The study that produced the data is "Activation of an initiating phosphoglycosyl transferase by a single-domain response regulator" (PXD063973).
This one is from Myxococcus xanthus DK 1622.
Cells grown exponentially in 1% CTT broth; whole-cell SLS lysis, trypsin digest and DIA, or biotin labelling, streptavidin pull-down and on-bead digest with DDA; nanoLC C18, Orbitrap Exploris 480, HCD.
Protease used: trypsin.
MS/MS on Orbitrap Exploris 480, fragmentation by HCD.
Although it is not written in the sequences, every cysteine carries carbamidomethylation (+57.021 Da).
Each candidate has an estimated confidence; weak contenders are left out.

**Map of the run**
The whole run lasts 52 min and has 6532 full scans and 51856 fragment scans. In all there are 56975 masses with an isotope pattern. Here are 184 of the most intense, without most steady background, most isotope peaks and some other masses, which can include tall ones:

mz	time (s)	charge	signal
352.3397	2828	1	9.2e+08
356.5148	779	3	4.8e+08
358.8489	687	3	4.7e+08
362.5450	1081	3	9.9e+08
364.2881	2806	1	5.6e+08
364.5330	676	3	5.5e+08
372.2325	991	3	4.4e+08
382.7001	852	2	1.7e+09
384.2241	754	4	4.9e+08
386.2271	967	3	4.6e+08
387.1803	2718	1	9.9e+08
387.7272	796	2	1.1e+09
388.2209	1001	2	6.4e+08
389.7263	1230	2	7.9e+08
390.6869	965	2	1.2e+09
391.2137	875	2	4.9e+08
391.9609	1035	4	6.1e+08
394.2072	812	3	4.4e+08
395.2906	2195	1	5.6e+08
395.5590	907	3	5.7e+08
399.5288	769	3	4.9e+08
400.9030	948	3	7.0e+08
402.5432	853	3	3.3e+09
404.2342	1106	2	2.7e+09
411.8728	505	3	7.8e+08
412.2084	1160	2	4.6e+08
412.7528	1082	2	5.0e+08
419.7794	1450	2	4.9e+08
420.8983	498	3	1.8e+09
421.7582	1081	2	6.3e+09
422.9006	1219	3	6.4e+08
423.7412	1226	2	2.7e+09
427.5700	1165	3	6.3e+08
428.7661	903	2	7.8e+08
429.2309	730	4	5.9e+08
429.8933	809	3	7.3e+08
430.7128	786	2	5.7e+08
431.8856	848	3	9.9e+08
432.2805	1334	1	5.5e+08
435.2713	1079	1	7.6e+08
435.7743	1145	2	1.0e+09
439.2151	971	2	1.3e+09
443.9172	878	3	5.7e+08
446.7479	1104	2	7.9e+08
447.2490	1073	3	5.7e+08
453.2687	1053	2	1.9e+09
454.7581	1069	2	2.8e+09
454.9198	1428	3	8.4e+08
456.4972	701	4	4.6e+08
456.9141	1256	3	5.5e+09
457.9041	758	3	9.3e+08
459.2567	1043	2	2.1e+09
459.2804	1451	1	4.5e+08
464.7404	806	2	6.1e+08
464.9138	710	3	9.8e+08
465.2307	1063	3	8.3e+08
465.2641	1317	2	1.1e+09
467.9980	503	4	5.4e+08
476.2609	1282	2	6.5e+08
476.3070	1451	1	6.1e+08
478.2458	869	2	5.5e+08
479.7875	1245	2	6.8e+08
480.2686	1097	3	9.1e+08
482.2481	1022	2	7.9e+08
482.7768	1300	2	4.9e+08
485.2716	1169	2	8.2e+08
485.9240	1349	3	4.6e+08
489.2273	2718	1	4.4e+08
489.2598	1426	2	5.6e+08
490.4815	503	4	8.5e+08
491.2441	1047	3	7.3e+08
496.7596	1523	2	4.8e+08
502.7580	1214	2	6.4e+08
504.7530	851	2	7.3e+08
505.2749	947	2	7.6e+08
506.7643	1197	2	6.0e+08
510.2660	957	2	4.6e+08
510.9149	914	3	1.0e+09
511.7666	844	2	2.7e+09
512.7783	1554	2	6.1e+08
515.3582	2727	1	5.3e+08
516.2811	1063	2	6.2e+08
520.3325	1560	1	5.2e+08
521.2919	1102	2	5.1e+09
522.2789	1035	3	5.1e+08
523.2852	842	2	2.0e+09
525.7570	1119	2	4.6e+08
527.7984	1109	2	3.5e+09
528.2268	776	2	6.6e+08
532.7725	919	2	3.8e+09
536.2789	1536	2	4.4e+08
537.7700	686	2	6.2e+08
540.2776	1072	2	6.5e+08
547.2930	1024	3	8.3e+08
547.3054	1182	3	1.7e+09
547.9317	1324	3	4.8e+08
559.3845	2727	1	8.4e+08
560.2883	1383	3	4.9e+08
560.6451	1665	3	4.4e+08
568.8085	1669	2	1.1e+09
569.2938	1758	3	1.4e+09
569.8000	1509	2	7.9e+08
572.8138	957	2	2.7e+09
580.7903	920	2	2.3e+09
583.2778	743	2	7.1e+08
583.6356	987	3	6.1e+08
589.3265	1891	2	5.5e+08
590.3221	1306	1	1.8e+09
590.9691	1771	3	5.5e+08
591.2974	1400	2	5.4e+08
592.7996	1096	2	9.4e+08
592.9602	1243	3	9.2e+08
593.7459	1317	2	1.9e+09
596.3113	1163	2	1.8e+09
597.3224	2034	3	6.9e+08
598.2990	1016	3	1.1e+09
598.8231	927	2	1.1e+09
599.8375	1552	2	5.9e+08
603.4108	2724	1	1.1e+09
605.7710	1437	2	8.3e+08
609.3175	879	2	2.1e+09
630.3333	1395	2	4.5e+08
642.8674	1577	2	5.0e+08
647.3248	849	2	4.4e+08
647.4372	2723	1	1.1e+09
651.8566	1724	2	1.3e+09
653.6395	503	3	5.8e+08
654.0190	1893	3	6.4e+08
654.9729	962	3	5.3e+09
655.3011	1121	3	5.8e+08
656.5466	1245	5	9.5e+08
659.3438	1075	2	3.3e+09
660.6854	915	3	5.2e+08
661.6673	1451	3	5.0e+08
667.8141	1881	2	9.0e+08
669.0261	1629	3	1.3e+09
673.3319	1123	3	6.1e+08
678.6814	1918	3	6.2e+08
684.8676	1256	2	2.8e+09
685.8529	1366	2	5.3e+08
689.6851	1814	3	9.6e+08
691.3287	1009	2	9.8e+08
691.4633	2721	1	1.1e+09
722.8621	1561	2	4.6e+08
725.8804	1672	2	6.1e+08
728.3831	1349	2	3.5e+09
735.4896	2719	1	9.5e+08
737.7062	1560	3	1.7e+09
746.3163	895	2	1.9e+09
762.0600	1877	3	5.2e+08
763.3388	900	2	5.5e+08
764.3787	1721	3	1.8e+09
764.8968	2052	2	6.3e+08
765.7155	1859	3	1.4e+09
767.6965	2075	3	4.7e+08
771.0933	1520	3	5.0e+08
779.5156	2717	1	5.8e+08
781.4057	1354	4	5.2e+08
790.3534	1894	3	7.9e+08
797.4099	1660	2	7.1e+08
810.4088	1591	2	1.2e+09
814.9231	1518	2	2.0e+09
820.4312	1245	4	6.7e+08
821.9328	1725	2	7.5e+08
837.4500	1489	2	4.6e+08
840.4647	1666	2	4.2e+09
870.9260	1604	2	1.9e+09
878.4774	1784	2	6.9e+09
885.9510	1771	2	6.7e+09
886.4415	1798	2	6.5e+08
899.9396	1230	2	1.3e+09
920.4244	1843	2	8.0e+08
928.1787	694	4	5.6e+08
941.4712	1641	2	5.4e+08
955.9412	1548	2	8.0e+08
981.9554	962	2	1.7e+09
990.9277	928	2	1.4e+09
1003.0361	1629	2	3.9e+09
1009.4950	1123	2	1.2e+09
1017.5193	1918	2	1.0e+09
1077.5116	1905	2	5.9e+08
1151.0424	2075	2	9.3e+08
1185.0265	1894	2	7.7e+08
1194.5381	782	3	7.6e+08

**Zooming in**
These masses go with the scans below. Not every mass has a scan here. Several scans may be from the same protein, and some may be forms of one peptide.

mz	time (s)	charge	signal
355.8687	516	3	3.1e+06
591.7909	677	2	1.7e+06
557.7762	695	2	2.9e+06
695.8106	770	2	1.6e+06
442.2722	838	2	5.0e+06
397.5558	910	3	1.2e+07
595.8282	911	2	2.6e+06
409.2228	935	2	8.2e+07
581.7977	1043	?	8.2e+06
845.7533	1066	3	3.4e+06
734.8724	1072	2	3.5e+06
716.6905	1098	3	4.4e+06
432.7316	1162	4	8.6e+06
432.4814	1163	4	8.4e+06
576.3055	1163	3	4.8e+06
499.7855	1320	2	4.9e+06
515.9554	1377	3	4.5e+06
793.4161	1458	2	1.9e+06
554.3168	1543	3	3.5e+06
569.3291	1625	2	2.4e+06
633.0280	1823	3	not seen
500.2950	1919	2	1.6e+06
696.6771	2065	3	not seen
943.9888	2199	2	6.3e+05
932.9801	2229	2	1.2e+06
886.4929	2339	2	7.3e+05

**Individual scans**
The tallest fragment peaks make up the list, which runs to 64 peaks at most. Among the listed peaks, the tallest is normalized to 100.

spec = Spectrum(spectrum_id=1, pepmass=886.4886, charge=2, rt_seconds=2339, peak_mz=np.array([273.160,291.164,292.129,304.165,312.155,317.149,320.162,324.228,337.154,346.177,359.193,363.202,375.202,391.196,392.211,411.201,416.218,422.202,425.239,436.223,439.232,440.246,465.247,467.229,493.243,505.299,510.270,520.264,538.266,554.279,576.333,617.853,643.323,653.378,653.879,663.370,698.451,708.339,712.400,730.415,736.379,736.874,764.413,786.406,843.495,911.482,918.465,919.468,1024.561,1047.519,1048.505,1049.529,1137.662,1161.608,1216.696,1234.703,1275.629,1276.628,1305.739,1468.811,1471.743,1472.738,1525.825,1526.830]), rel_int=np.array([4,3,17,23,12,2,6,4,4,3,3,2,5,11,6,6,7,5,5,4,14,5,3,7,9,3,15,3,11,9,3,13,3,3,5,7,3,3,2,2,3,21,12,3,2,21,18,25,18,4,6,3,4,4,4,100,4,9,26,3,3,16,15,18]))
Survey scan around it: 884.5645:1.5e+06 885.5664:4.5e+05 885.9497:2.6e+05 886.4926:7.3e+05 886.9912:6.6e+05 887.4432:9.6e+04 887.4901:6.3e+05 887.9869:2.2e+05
Proposed peptide: FVGYAPILFTSALTGSK (0.99)
Protein: GTPase Der (der, Q1D5X5)
Peak labels: y3-H2O 273.160; y3 291.164; int. GYA 292.129; b3 304.165; int. VGY 320.162; int. PIL 324.228; int. LTGS 359.193; int. VGYA 391.196; y4 392.211; a4 439.232; b4 467.229; y5 505.299; a5 510.270; b5-H2O 520.264; b5 538.266; y6 576.333; y12 2+ 617.853; y13 2+ 653.378; y13 2+ 13C 653.879; y7 663.370; y8 764.413; y9 911.482; y10 1024.561; y11 1137.662; y12-H2O 1216.696; y12 1234.703; y13 1305.739; y14 1468.811; y15 1525.825; y15 13C 1526.830

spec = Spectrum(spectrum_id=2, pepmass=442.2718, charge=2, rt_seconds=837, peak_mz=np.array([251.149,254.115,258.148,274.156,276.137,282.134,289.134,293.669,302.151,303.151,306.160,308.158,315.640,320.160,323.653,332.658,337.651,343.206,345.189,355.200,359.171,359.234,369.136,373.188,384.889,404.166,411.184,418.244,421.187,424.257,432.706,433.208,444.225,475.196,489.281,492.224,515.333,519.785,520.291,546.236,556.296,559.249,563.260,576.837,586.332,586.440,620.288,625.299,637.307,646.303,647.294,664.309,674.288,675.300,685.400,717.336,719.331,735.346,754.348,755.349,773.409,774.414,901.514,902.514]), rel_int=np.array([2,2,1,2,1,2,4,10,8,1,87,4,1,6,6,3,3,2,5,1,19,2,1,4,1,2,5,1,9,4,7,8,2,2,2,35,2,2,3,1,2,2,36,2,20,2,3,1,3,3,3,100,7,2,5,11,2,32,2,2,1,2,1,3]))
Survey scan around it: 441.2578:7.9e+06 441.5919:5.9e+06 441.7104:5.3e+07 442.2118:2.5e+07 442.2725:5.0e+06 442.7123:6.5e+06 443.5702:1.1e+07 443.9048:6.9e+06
Proposed peptide: VVVPATAAR (0.90)
Protein: Polyketide synthase type I (MXAN_4526, Q1D3S9)
Peak labels: y6 2+ 293.669; y7 2+ 343.206; y4 418.244; y5 489.281; y6 586.332; y7 685.400

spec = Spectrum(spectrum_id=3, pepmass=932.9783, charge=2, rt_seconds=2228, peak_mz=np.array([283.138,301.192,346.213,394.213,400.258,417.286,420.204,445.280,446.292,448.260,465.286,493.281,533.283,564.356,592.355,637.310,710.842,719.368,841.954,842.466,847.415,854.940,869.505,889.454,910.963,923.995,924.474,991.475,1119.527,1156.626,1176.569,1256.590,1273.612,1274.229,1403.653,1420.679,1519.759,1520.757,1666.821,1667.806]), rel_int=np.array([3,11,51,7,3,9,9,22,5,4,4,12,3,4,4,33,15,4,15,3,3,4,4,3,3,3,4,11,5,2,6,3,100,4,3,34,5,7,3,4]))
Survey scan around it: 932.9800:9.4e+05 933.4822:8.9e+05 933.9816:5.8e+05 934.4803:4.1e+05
Proposed peptide: VVFVFPGQGSQWLGMGR (0.99)
Protein: Polyketide synthase type I (MXAN_4526, Q1D3S9)
Peak labels: int. PGQ 283.138; b3 346.213; int. FVF 394.213; a4 417.286; y4 420.204; b4 445.280; int. VFVF 493.281; y5 533.283; a5 564.356; b5 592.355; y12 2+ 637.310; y13 2+ 710.842; y6 719.368; y7 847.415; precursor-NH3 2+ 924.474; y9 991.475; y10 1119.527; y11 1176.569; y12-NH3 1256.590; y12 1273.612; y13-NH3 1403.653; y13 1420.679; y14 1519.759; y14 13C 1520.757; y15 1666.821

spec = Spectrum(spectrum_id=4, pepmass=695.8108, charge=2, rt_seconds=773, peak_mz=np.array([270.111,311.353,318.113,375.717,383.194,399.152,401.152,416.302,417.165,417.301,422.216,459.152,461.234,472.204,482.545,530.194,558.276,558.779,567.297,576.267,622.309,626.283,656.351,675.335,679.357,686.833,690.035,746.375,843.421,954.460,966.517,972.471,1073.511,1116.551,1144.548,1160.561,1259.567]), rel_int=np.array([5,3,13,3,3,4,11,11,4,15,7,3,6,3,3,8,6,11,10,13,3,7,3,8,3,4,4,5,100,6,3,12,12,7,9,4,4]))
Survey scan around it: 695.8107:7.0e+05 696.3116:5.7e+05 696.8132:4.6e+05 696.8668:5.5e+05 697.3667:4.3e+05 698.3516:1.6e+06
Proposed peptide: MDATEPAVDQDAK (0.99)
Protein: GTPase Der (der, Q1D5X5)
Peak labels: b3 318.113; int. PAVD 383.194; b4-H2O 401.152; int. DATE 417.165; y8 2+ 422.216; y4 461.234; b5-H2O 530.194; y5 576.267; int. PAVDQD 626.283; y6 675.335; y7 746.375; y8 843.421; y9-H2O 954.460; y9 972.471; y10 1073.511; y11 1144.548; y12 1259.567

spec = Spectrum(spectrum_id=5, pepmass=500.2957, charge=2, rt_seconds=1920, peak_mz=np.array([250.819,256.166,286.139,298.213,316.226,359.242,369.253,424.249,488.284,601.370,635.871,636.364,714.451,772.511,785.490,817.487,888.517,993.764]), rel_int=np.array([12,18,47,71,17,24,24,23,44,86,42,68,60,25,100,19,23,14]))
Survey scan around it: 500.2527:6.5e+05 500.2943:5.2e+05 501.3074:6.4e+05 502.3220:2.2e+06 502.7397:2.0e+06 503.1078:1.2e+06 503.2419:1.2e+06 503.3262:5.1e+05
Proposed peptide: DVALLEALR (0.99)
Protein: Polyketide synthase type I (MXAN_4526, Q1D3S9)
Peak labels: b3 286.139; int. ALL 298.213; y3 359.242; y4 488.284; y5 601.370; y6 714.451; y7 785.490

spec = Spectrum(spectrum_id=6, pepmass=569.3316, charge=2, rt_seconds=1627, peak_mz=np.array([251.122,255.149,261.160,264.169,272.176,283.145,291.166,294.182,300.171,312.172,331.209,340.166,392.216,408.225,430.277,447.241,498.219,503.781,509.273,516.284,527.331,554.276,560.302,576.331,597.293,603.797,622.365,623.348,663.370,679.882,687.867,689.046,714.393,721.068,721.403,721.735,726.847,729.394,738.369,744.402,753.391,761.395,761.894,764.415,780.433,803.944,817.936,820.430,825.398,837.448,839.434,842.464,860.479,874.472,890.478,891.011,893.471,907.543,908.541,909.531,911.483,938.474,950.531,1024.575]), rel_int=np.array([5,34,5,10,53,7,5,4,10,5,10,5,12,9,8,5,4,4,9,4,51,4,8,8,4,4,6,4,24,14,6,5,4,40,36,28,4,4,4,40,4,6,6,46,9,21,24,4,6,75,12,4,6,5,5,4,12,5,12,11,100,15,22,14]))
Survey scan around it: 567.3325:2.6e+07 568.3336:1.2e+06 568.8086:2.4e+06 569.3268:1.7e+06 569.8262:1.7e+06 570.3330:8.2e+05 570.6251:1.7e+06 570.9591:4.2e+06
Relative to scan 1, the neutral mass is about 634.31 Da lighter. The peaks in common include scan 1's y3, y4, y6, y7, y8, y9 and y10.
Proposed peptide: ILFTSALTGSK (0.99)
Protein: GTPase Der (der, Q1D5X5)
Peak labels: y3 291.166; y4 392.216; y9-H2O 2+ 447.241; y10-H2O 2+ 503.781; y6 576.331; y7 663.370; y8 764.415; y9-H2O 893.471; y9 911.483; y10 1024.575

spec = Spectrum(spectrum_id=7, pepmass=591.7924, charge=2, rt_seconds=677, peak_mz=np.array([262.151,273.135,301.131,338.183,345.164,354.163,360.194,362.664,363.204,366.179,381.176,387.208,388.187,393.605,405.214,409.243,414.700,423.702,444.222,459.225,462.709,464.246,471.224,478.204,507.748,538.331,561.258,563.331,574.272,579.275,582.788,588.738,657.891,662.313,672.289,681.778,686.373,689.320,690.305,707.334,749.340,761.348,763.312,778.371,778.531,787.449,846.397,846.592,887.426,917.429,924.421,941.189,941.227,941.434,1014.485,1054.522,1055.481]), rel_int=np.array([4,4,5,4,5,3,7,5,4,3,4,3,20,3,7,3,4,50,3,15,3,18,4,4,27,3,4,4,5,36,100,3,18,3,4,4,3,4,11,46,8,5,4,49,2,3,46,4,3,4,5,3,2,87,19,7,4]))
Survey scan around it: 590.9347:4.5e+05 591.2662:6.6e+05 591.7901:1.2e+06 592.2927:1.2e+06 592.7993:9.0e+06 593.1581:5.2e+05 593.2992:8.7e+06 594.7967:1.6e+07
Proposed peptide: QLYAQDTTSR (0.99)
Protein: Polyketide synthase type I (MXAN_4526, Q1D3S9)
Peak labels: y2 262.151; y6-H2O 2+ 345.164; y3 363.204; y7-NH3 2+ 381.176; b3-H2O 387.208; b3-NH3 388.187; b3 405.214; b4-NH3 459.225; y8-NH3 2+ 462.709; y4 464.246; y8 2+ 471.224; y5-H2O 561.258; y5 579.275; precursor-H2O 2+ 582.788; y6-H2O 689.320; y6-NH3 690.305; y6 707.334; y7-NH3 761.348; y7 778.371; y8 941.434; y9 1054.522

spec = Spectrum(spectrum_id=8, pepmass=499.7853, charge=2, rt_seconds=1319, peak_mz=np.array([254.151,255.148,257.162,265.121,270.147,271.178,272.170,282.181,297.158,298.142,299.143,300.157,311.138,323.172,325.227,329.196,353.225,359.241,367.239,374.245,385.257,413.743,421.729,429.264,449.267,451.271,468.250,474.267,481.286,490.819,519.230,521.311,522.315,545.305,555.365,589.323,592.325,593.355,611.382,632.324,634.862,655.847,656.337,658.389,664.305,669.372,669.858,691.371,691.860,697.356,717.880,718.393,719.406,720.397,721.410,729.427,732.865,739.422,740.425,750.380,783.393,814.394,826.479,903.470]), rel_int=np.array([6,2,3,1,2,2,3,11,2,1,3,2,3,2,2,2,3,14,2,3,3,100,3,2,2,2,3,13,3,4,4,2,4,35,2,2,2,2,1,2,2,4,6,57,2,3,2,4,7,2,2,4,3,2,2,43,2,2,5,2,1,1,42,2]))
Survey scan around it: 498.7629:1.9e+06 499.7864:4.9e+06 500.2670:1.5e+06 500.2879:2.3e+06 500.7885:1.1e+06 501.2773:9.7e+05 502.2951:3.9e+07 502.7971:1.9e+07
Proposed peptide: TAPALADLAR (0.99)
Protein: Polyketide synthase type I (MXAN_4526, Q1D3S9)
Peak labels: b3 270.147; int. PAL 282.181; int. LAD 300.157; b4-H2O 323.172; y3 359.241; y8 2+ 413.743; y9 2+ 449.267; y4 474.267; y5 545.305; y6 658.389; y7 729.427; y8 826.479

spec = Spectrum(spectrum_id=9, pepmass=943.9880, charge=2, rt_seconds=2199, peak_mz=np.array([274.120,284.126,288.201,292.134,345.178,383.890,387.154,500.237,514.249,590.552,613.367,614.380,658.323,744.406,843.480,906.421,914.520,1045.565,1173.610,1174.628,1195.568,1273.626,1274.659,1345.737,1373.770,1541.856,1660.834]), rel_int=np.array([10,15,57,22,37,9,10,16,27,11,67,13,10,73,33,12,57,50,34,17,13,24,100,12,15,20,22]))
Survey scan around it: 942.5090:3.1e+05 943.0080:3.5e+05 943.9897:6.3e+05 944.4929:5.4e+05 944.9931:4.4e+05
Proposed peptide: LLDGDVTQMAVMPLDLR (0.99)
Protein: Polyketide synthase type I (MXAN_4526, Q1D3S9)
Peak labels: y2 288.201; int. DGDV 387.154; b5 514.249; y5 613.367; y6 744.406; y7 843.480; y8 914.520; y9 1045.565; y10 1173.610; y11 1274.659; y15 1660.834

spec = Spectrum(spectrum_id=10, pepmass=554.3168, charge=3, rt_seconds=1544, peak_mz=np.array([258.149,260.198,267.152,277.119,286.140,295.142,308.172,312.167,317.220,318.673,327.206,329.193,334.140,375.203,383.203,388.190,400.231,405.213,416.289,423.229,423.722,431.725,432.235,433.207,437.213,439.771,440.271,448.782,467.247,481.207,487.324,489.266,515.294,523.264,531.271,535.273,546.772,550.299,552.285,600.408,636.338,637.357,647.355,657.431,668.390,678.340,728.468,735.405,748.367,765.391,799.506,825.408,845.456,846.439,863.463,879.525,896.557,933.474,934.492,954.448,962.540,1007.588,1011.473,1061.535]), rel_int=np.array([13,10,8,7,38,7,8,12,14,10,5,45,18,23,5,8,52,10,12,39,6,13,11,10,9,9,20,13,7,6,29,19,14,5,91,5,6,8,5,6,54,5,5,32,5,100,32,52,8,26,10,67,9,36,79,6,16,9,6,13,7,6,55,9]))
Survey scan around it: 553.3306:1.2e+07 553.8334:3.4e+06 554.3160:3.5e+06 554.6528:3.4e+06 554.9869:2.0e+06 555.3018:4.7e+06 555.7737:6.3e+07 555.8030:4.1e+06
Proposed peptide: TNIGHLEPAAGIAGVIK (0.99)
Protein: Polyketide synthase type I (MXAN_4526, Q1D3S9)
Peak labels: y2 260.198; int. IGH 308.172; b6 2+ 318.673; b7 2+ 383.203; y4 416.289; b8 2+ 431.725; int. GHLE 437.213; y10-NH3 2+ 440.271; y10 2+ 448.782; b9 2+ 467.247; y5 487.324; b5 523.264; b11 2+ 531.271; y6 600.408; y7 657.431; y8 728.468; b7-NH3 748.367; b7 765.391; y9 799.506; y10-NH3 879.525; y10 896.557; b9 933.474; y11-H2O 1007.588; b11 1061.535
Apparently also in the isolation window: FVQVFGDGIK (2+, m/z 555.30): y3 317.220; b3 375.203; y5 489.266; y6 636.338; y7 735.405; y8 863.463

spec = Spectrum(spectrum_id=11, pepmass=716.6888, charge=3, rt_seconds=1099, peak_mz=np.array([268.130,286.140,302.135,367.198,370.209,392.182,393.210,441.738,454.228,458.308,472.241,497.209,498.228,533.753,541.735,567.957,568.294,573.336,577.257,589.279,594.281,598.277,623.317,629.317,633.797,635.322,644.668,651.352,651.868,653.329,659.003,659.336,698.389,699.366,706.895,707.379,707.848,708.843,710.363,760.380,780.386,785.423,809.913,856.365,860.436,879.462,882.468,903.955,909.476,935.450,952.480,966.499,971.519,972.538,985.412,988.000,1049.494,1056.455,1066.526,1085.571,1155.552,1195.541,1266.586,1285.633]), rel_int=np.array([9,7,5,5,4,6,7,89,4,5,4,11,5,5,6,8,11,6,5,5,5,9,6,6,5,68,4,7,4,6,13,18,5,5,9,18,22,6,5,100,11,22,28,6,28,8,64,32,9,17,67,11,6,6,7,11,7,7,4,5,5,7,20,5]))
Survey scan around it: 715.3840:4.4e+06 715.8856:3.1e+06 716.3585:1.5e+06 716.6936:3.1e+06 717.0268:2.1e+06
Proposed peptide: LPPKEEGEDAEAPPDDGIIR (0.90)
Protein: GTPase Der (der, Q1D5X5)
Peak labels: int. DGI 286.140; b7-H2O 2+ 367.198; y7 2+ 393.210; y8 2+ 441.738; y4 458.308; b10 2+ 533.753; y11-H2O 2+ 568.294; y5 573.336; b11-H2O 2+ 589.279; b11 2+ 598.277; b12 2+ 633.797; y7 785.423; y8 882.468; b11 1195.541; b12 1266.586

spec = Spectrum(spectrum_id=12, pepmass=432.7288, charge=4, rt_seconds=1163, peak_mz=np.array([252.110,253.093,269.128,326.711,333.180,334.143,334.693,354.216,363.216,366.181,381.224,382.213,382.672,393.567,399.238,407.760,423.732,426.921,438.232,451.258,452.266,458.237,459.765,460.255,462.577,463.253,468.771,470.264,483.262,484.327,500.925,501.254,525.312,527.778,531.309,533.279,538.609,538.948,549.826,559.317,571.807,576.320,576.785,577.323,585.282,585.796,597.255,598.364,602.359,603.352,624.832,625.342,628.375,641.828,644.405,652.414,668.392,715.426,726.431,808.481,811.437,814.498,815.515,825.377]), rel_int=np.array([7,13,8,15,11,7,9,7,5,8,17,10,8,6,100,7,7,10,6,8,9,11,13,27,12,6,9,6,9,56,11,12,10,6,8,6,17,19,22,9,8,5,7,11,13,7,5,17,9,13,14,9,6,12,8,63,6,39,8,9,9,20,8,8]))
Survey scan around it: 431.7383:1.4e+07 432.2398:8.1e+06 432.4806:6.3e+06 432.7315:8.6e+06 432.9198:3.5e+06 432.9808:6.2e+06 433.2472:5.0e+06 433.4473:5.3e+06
Proposed peptide: unassigned

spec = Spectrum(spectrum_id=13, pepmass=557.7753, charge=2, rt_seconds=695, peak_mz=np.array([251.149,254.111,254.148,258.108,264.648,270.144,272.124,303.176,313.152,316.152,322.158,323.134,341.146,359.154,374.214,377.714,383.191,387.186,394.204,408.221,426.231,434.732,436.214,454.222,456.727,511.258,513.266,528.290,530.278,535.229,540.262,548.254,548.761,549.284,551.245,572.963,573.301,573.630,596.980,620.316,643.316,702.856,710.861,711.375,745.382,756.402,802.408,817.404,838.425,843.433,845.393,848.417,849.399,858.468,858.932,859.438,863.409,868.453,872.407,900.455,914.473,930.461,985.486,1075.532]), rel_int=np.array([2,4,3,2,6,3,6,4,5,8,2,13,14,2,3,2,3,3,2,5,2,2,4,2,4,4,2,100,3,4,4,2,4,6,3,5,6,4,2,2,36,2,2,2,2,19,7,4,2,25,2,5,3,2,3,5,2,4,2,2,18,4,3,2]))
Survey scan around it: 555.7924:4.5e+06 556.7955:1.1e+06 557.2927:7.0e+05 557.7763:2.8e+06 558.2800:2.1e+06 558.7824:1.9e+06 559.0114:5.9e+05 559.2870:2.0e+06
Proposed peptide: EAASLDPQQR (0.99)
Protein: Polyketide synthase type I (MXAN_4526, Q1D3S9)
Peak labels: b3-H2O 254.111; b3 272.124; y2 303.176; y5-H2O 2+ 313.152; int. SLD 316.152; y5 2+ 322.158; b4-H2O 341.146; b4 359.154; int. ASLD 387.186; b5-H2O 454.222; y4-NH3 511.258; y4 528.290; y5 643.316; y6 756.402; y7 843.433; y8 914.473

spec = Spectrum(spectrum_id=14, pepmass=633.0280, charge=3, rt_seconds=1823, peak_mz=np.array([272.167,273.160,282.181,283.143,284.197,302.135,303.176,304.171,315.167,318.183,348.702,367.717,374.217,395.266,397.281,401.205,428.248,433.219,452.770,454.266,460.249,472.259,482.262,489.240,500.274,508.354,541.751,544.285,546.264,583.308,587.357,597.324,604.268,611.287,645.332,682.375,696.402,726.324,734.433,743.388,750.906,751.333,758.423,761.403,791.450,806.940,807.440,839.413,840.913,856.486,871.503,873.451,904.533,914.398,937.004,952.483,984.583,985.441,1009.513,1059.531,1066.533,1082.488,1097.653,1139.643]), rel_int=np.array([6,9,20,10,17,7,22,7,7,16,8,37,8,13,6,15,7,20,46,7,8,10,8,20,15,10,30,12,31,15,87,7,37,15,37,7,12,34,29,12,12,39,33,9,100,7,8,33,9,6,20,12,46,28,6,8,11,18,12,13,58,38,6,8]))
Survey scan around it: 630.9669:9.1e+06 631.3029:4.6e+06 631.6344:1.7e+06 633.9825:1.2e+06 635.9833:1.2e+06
Proposed peptide: ALVIVVNKWDLVGADQR via the M+1 peak (0.90) / ALVIVVN(+0.98)KWDLVGADQR (0.10)
Protein: GTPase Der (der, Q1D5X5)
Peak labels (top candidate): b3 284.197; y2 303.176; b4 397.281; y4 489.240; y5 546.264; y6 645.332; y7 758.423; y14 2+ 806.940; y14 2+ 13C 807.440; y15 2+ 856.486; y8 873.451; y9 1059.531

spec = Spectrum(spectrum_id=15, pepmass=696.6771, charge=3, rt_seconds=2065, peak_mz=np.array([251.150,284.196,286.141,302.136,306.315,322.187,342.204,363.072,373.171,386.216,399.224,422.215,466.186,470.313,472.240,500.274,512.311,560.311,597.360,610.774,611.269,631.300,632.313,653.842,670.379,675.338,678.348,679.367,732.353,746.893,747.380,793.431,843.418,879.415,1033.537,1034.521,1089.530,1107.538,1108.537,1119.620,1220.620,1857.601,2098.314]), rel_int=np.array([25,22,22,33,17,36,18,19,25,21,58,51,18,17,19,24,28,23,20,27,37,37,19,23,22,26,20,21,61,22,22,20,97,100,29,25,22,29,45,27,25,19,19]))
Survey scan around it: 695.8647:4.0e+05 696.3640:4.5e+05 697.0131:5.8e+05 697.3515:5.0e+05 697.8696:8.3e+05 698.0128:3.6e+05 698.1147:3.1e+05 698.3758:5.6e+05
Compared with scan 4, the neutral mass is about 697.40 Da heavier. Recurring here: scan 4's y6, y8 and y8 2+.
Proposed peptide: SDVAVLLMDATEPAVDQDAK (0.90)
Protein: GTPase Der (der, Q1D5X5)
Peak labels: b3 302.136; b4 373.171; y8 2+ 422.215; b5 472.240; y6 675.338; y8 843.418
Apparently also in the isolation window: GLLDIFTGGSGPEK (2+, m/z 695.86): b3 284.196; b4 399.224; b5 512.311; y8 732.353; y11 1107.538; y12 1220.620

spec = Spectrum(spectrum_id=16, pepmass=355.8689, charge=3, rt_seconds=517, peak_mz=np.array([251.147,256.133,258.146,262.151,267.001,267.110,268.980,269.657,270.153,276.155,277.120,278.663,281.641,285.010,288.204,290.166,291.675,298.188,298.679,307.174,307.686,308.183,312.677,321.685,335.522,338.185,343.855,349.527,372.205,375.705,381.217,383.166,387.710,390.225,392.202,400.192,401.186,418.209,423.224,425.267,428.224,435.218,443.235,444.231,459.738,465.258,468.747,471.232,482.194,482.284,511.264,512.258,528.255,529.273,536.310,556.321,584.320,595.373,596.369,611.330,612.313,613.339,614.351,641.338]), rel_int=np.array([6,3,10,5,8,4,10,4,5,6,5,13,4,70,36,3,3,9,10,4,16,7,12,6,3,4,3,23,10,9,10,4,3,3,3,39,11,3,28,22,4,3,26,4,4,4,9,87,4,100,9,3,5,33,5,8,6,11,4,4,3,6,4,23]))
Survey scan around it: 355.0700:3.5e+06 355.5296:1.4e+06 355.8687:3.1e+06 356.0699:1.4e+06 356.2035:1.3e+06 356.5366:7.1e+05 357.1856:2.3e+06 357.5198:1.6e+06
Proposed peptide: GRGEALGHLR (0.99)
Protein: Polyketide synthase type I (MXAN_4526, Q1D3S9)
Peak labels: y2 288.204; y5 2+ 298.188; b4-NH3 383.166; b4 400.192; y3 425.267; a5 443.235; y4-NH3 465.258; b5 471.232; y4 482.284; a6 556.321; b6 584.320; y5 595.373; a7 613.339; b7 641.338

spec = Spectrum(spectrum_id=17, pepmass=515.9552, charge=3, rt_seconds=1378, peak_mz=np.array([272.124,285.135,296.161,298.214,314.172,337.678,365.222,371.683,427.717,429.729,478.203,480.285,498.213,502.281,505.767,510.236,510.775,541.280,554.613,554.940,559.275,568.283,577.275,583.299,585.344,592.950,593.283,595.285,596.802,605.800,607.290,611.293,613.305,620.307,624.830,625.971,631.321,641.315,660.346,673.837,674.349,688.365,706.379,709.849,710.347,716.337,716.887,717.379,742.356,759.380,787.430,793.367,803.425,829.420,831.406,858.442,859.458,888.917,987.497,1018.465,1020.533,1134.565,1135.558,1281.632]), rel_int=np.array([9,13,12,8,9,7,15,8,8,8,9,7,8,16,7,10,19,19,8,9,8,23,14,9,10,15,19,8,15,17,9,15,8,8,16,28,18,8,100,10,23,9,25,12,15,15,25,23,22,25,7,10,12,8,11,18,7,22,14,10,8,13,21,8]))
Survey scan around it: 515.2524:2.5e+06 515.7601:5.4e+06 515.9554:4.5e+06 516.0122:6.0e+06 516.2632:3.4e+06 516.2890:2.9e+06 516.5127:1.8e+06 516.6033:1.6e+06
Proposed peptide: IIALDGEKPESFVK (0.99)
Protein: Peptidase, M50A (S2P protease) subfamily (MXAN_2557, Q1D997)
Peak labels: y5-H2O 2+ 296.161; b3 298.214; y4 480.285; y9 2+ 510.775; y10-H2O 2+ 559.275; y10 2+ 568.283; y11 2+ 624.830; y12 2+ 660.346; y6-H2O 688.365; y6 706.379; y13 2+ 716.887; y9 1020.533; y10 1135.558
Apparently also in the isolation window: AIVDDKHFFEVQEHFAK (4+, m/z 515.76): y3 365.222; y4 502.281; y5 631.321; y6 759.380; y8 987.497; y9 1134.565; y10 1281.632

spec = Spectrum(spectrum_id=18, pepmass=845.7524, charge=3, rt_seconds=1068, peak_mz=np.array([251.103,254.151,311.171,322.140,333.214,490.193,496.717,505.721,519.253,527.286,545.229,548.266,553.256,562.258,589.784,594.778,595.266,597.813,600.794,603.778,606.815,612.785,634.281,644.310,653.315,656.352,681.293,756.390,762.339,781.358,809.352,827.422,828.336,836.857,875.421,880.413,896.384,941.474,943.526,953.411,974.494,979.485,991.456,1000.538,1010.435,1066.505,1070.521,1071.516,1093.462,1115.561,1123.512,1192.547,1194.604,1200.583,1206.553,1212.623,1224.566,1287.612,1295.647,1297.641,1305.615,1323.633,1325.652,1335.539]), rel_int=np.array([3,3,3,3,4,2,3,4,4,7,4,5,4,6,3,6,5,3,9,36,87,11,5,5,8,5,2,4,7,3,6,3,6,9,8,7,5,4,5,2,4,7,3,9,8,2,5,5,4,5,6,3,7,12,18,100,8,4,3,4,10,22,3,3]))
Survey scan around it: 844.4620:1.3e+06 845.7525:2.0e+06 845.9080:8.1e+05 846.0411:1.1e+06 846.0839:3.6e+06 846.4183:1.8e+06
Proposed peptide: GSAVNHDGASGGLTVPN(+0.98)GPSQQAVVSK (0.90)
Protein: Polyketide synthase type I (MXAN_4526, Q1D3S9)
Peak labels: y3 333.214; b12-H2O 2+ 496.717; b12 2+ 505.721; b6-H2O 548.266; b13-H2O 2+ 553.256; b13 2+ 562.258; y12-H2O 2+ 597.813; b14-H2O 2+ 603.778; y12 2+ 606.815; b14 2+ 612.785; b15-H2O 2+ 653.315; y13 2+ 656.352; b7 681.293; a9 781.358; b9 809.352; b20-NH3 2+ 880.413; b10 896.384; y9 943.526; b11 953.411; y10 1000.538; b12 1010.435; y11 1115.561; b13 1123.512; y12-H2O 1194.604; b14-H2O 1206.553; y12 1212.623; b14 1224.566; b15-H2O 1305.615; b15 1323.633

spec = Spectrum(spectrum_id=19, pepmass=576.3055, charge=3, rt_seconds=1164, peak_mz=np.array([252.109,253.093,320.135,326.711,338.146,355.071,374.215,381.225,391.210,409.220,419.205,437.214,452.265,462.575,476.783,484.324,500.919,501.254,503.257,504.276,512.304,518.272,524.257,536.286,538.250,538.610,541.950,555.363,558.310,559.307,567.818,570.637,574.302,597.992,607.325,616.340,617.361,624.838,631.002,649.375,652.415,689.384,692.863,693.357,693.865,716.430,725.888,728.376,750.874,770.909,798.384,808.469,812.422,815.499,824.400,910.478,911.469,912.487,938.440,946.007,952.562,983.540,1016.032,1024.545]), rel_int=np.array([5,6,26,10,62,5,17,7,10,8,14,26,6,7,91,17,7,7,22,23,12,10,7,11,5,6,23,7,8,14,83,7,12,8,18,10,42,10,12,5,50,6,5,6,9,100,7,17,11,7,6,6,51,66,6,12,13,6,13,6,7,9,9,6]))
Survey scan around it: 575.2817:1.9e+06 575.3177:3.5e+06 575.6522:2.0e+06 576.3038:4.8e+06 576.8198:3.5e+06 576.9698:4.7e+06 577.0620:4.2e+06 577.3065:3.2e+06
Proposed peptide: LLDHMVDNHPAPIVR (0.99)
Protein: GTPase Der (der, Q1D5X5)
Peak labels: y6 2+ 326.711; y8 2+ 452.265; y12 3+ 462.575; y4 484.324; y13 3+ 500.919; y13 3+ 13C 501.254; b9 2+ 538.250; y14 3+ 538.610; y5 555.363; y10 2+ 559.307; precursor-NH3 3+ 570.637; y11 2+ 624.838; y6 652.415; y12 2+ 693.357; y13 2+ 750.874; b7 824.400; b8 938.440

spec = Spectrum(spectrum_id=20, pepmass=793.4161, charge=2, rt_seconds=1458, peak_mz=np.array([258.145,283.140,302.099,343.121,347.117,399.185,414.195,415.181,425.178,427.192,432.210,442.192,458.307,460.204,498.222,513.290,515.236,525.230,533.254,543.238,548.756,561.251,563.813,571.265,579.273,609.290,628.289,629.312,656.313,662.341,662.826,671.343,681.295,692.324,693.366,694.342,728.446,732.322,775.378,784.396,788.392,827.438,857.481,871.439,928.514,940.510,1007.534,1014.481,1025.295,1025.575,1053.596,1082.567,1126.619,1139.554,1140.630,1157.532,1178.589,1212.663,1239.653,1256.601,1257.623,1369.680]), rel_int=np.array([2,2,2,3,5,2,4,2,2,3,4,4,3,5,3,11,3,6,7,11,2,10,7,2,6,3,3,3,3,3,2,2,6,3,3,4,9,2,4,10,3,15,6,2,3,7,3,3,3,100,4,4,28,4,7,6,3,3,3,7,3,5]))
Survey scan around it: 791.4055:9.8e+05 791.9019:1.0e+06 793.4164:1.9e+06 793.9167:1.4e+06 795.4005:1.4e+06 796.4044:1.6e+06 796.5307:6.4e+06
Proposed peptide: GSDSLTPAEGNVILGR (0.90)
Protein: Polyketide synthase type I (MXAN_4526, Q1D3S9)
Peak labels: b4 347.117; int. TPAE 399.185; a5 432.210; b5-H2O 442.192; y4 458.307; b5 460.204; y10 2+ 513.290; a6 533.254; b6-H2O 543.238; b6 561.251; y11 2+ 563.813; y7 728.446; y8 857.481; y9 928.514; y10 1025.575; y11 1126.619

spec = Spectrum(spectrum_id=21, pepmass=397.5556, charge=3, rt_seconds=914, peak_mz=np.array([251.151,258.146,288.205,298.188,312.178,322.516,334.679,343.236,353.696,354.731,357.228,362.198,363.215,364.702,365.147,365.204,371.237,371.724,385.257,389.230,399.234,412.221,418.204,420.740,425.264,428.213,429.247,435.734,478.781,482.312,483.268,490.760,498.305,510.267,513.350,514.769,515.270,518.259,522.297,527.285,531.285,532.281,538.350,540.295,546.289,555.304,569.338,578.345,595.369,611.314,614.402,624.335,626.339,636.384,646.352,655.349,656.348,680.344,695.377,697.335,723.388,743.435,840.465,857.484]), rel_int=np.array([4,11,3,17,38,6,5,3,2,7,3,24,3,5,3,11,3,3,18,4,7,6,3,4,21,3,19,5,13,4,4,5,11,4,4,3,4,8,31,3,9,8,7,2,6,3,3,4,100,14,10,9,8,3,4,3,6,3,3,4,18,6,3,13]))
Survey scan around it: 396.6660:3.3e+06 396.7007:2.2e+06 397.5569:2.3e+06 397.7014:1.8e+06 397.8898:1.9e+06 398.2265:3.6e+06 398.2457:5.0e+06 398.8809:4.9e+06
Proposed peptide: SFVALGAEQLR (0.90)
Protein: DUF6484 domain-containing protein (BHS09_35820, A0AAE6G6Q6)
Peak labels: y2 288.205; y3-NH3 399.234; y8 2+ 429.247; y9 2+ 478.781; b7 646.352; y6-H2O 655.349; y8-NH3 840.465; y8 857.484

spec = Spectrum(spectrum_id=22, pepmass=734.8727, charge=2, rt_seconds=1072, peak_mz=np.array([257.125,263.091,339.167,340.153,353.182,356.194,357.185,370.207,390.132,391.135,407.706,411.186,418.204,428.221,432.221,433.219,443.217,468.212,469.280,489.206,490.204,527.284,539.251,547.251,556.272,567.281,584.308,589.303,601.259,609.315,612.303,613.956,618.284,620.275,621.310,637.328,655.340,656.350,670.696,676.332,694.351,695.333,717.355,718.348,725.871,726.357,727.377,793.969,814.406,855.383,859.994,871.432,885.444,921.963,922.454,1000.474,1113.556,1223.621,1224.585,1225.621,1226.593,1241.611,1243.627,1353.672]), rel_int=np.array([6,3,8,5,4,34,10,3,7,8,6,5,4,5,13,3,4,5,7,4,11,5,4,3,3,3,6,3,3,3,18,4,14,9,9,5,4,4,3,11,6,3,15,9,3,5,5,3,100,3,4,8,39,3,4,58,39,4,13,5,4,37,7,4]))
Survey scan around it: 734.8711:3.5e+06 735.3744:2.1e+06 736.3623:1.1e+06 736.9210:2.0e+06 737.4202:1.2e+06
Proposed peptide: VQQLDAPVADAEGR (0.99)
Protein: Polyketide synthase type I (MXAN_4526, Q1D3S9)
Peak labels: int. QQ 257.125; b3-NH3 339.167; b3 356.194; int. QQL 370.207; y8 2+ 407.706; y4 432.221; b4 469.280; y5 547.251; b5-NH3 567.281; b5 584.308; y6-NH3 601.259; y12-H2O 2+ 612.303; y6 618.284; y12 2+ 621.310; b6-H2O 637.328; b6 655.340; y13-H2O 2+ 676.332; y7 717.355; precursor-H2O 2+ 725.871; precursor-NH3 2+ 726.357; y8 814.406; y9 885.444; y10 1000.474; y11 1113.556; y12-H2O 1223.621; y12-NH3 1224.585; y12 1241.611

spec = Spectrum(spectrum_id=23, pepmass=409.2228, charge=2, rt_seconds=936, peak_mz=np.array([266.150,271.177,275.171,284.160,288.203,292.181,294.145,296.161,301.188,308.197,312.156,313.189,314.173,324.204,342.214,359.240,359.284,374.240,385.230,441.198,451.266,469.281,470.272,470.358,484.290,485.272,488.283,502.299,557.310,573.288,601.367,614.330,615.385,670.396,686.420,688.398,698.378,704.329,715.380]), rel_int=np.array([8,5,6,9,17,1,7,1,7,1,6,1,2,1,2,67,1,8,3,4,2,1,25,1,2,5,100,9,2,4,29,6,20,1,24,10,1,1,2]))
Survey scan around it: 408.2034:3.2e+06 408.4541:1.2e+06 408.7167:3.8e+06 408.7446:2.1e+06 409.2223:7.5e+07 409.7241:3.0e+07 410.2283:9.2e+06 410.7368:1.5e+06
Proposed peptide: ESIEALR (0.50) / ESLEAIR (0.50)
Protein: Polyketide synthase type I (MXAN_4526, Q1D3S9)
Peak labels (top candidate): y2-NH3 271.177; y2 288.203; y5-H2O 2+ 292.181; int. IEA-H2O 296.161; y5 2+ 301.188; b3-H2O 312.156; int. IEA 314.173; y3-NH3 342.214; y3 359.240; b4-H2O 441.198; y4-H2O 470.272; y4 488.283; y5 601.367; y6 688.398

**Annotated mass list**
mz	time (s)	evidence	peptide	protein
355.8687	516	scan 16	GRGEALGHLR	Polyketide synthase type I (Q1D3S9)
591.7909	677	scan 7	QLYAQDTTSR	Polyketide synthase type I (Q1D3S9)
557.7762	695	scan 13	EAASLDPQQR	Polyketide synthase type I (Q1D3S9)
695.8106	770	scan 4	MDATEPAVDQDAK	der
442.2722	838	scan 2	VVVPATAAR	Polyketide synthase type I (Q1D3S9)
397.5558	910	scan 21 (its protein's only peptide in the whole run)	SFVALGAEQLR	DUF6484 domain-containing protein (A0AAE6G6Q6) (rests on one peptide)
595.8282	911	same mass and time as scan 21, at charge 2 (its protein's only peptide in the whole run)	SFVALGAEQLR	DUF6484 domain-containing protein (A0AAE6G6Q6) (rests on one peptide)
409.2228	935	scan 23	ESIEALR (I or L uncertain)	Polyketide synthase type I (Q1D3S9)
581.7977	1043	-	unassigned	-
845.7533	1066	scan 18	GSAVNHDGASGGLTVPN(+0.98)GPSQQAVVSK	Polyketide synthase type I (Q1D3S9)
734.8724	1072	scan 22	VQQLDAPVADAEGR	Polyketide synthase type I (Q1D3S9)
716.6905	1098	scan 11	LPPKEEGEDAEAPPDDGIIR	der
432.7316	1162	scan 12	unassigned	-
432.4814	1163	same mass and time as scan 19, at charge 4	LLDHMVDNHPAPIVR	der
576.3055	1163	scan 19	LLDHMVDNHPAPIVR	der
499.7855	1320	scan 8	TAPALADLAR	Polyketide synthase type I (Q1D3S9)
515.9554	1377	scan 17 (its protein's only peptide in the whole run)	IIALDGEKPESFVK	Peptidase, M50A (S2P protease) subfamily (Q1D997) (rests on one peptide)
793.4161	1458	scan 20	GSDSLTPAEGNVILGR	Polyketide synthase type I (Q1D3S9)
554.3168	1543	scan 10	TNIGHLEPAAGIAGVIK	Polyketide synthase type I (Q1D3S9)
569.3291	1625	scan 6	ILFTSALTGSK	der
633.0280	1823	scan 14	ALVIVVNKWDLVGADQR via the M+1 peak	der
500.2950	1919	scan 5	DVALLEALR	Polyketide synthase type I (Q1D3S9)
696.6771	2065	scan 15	SDVAVLLMDATEPAVDQDAK	der
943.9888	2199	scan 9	LLDGDVTQMAVMPLDLR	Polyketide synthase type I (Q1D3S9)
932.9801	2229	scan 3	VVFVFPGQGSQWLGMGR	Polyketide synthase type I (Q1D3S9)
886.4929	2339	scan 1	FVGYAPILFTSALTGSK	der

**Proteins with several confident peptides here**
- Scans 1, 4, 6, 11, 14, 15 and 19: 7 peptides of GTPase Der (der, Q1D5X5). These scans cover residues 165-184, 265-284, 295-311, 326-342 and 369-383 of its 459 residues.
- Scans 2, 3, 5, 7, 8, 9, 10, 13, 16, 18, 20, 22 and 23: 13 peptides of Polyketide synthase type I (MXAN_4526, Q1D3S9). These scans cover residues 117-126, 300-326, 380-396, 487-496, 565-591, 1065-1071, 1107-1116, 1215-1228, 1754-1762, 1965-1997 and 2029-2037 of its 2146 residues.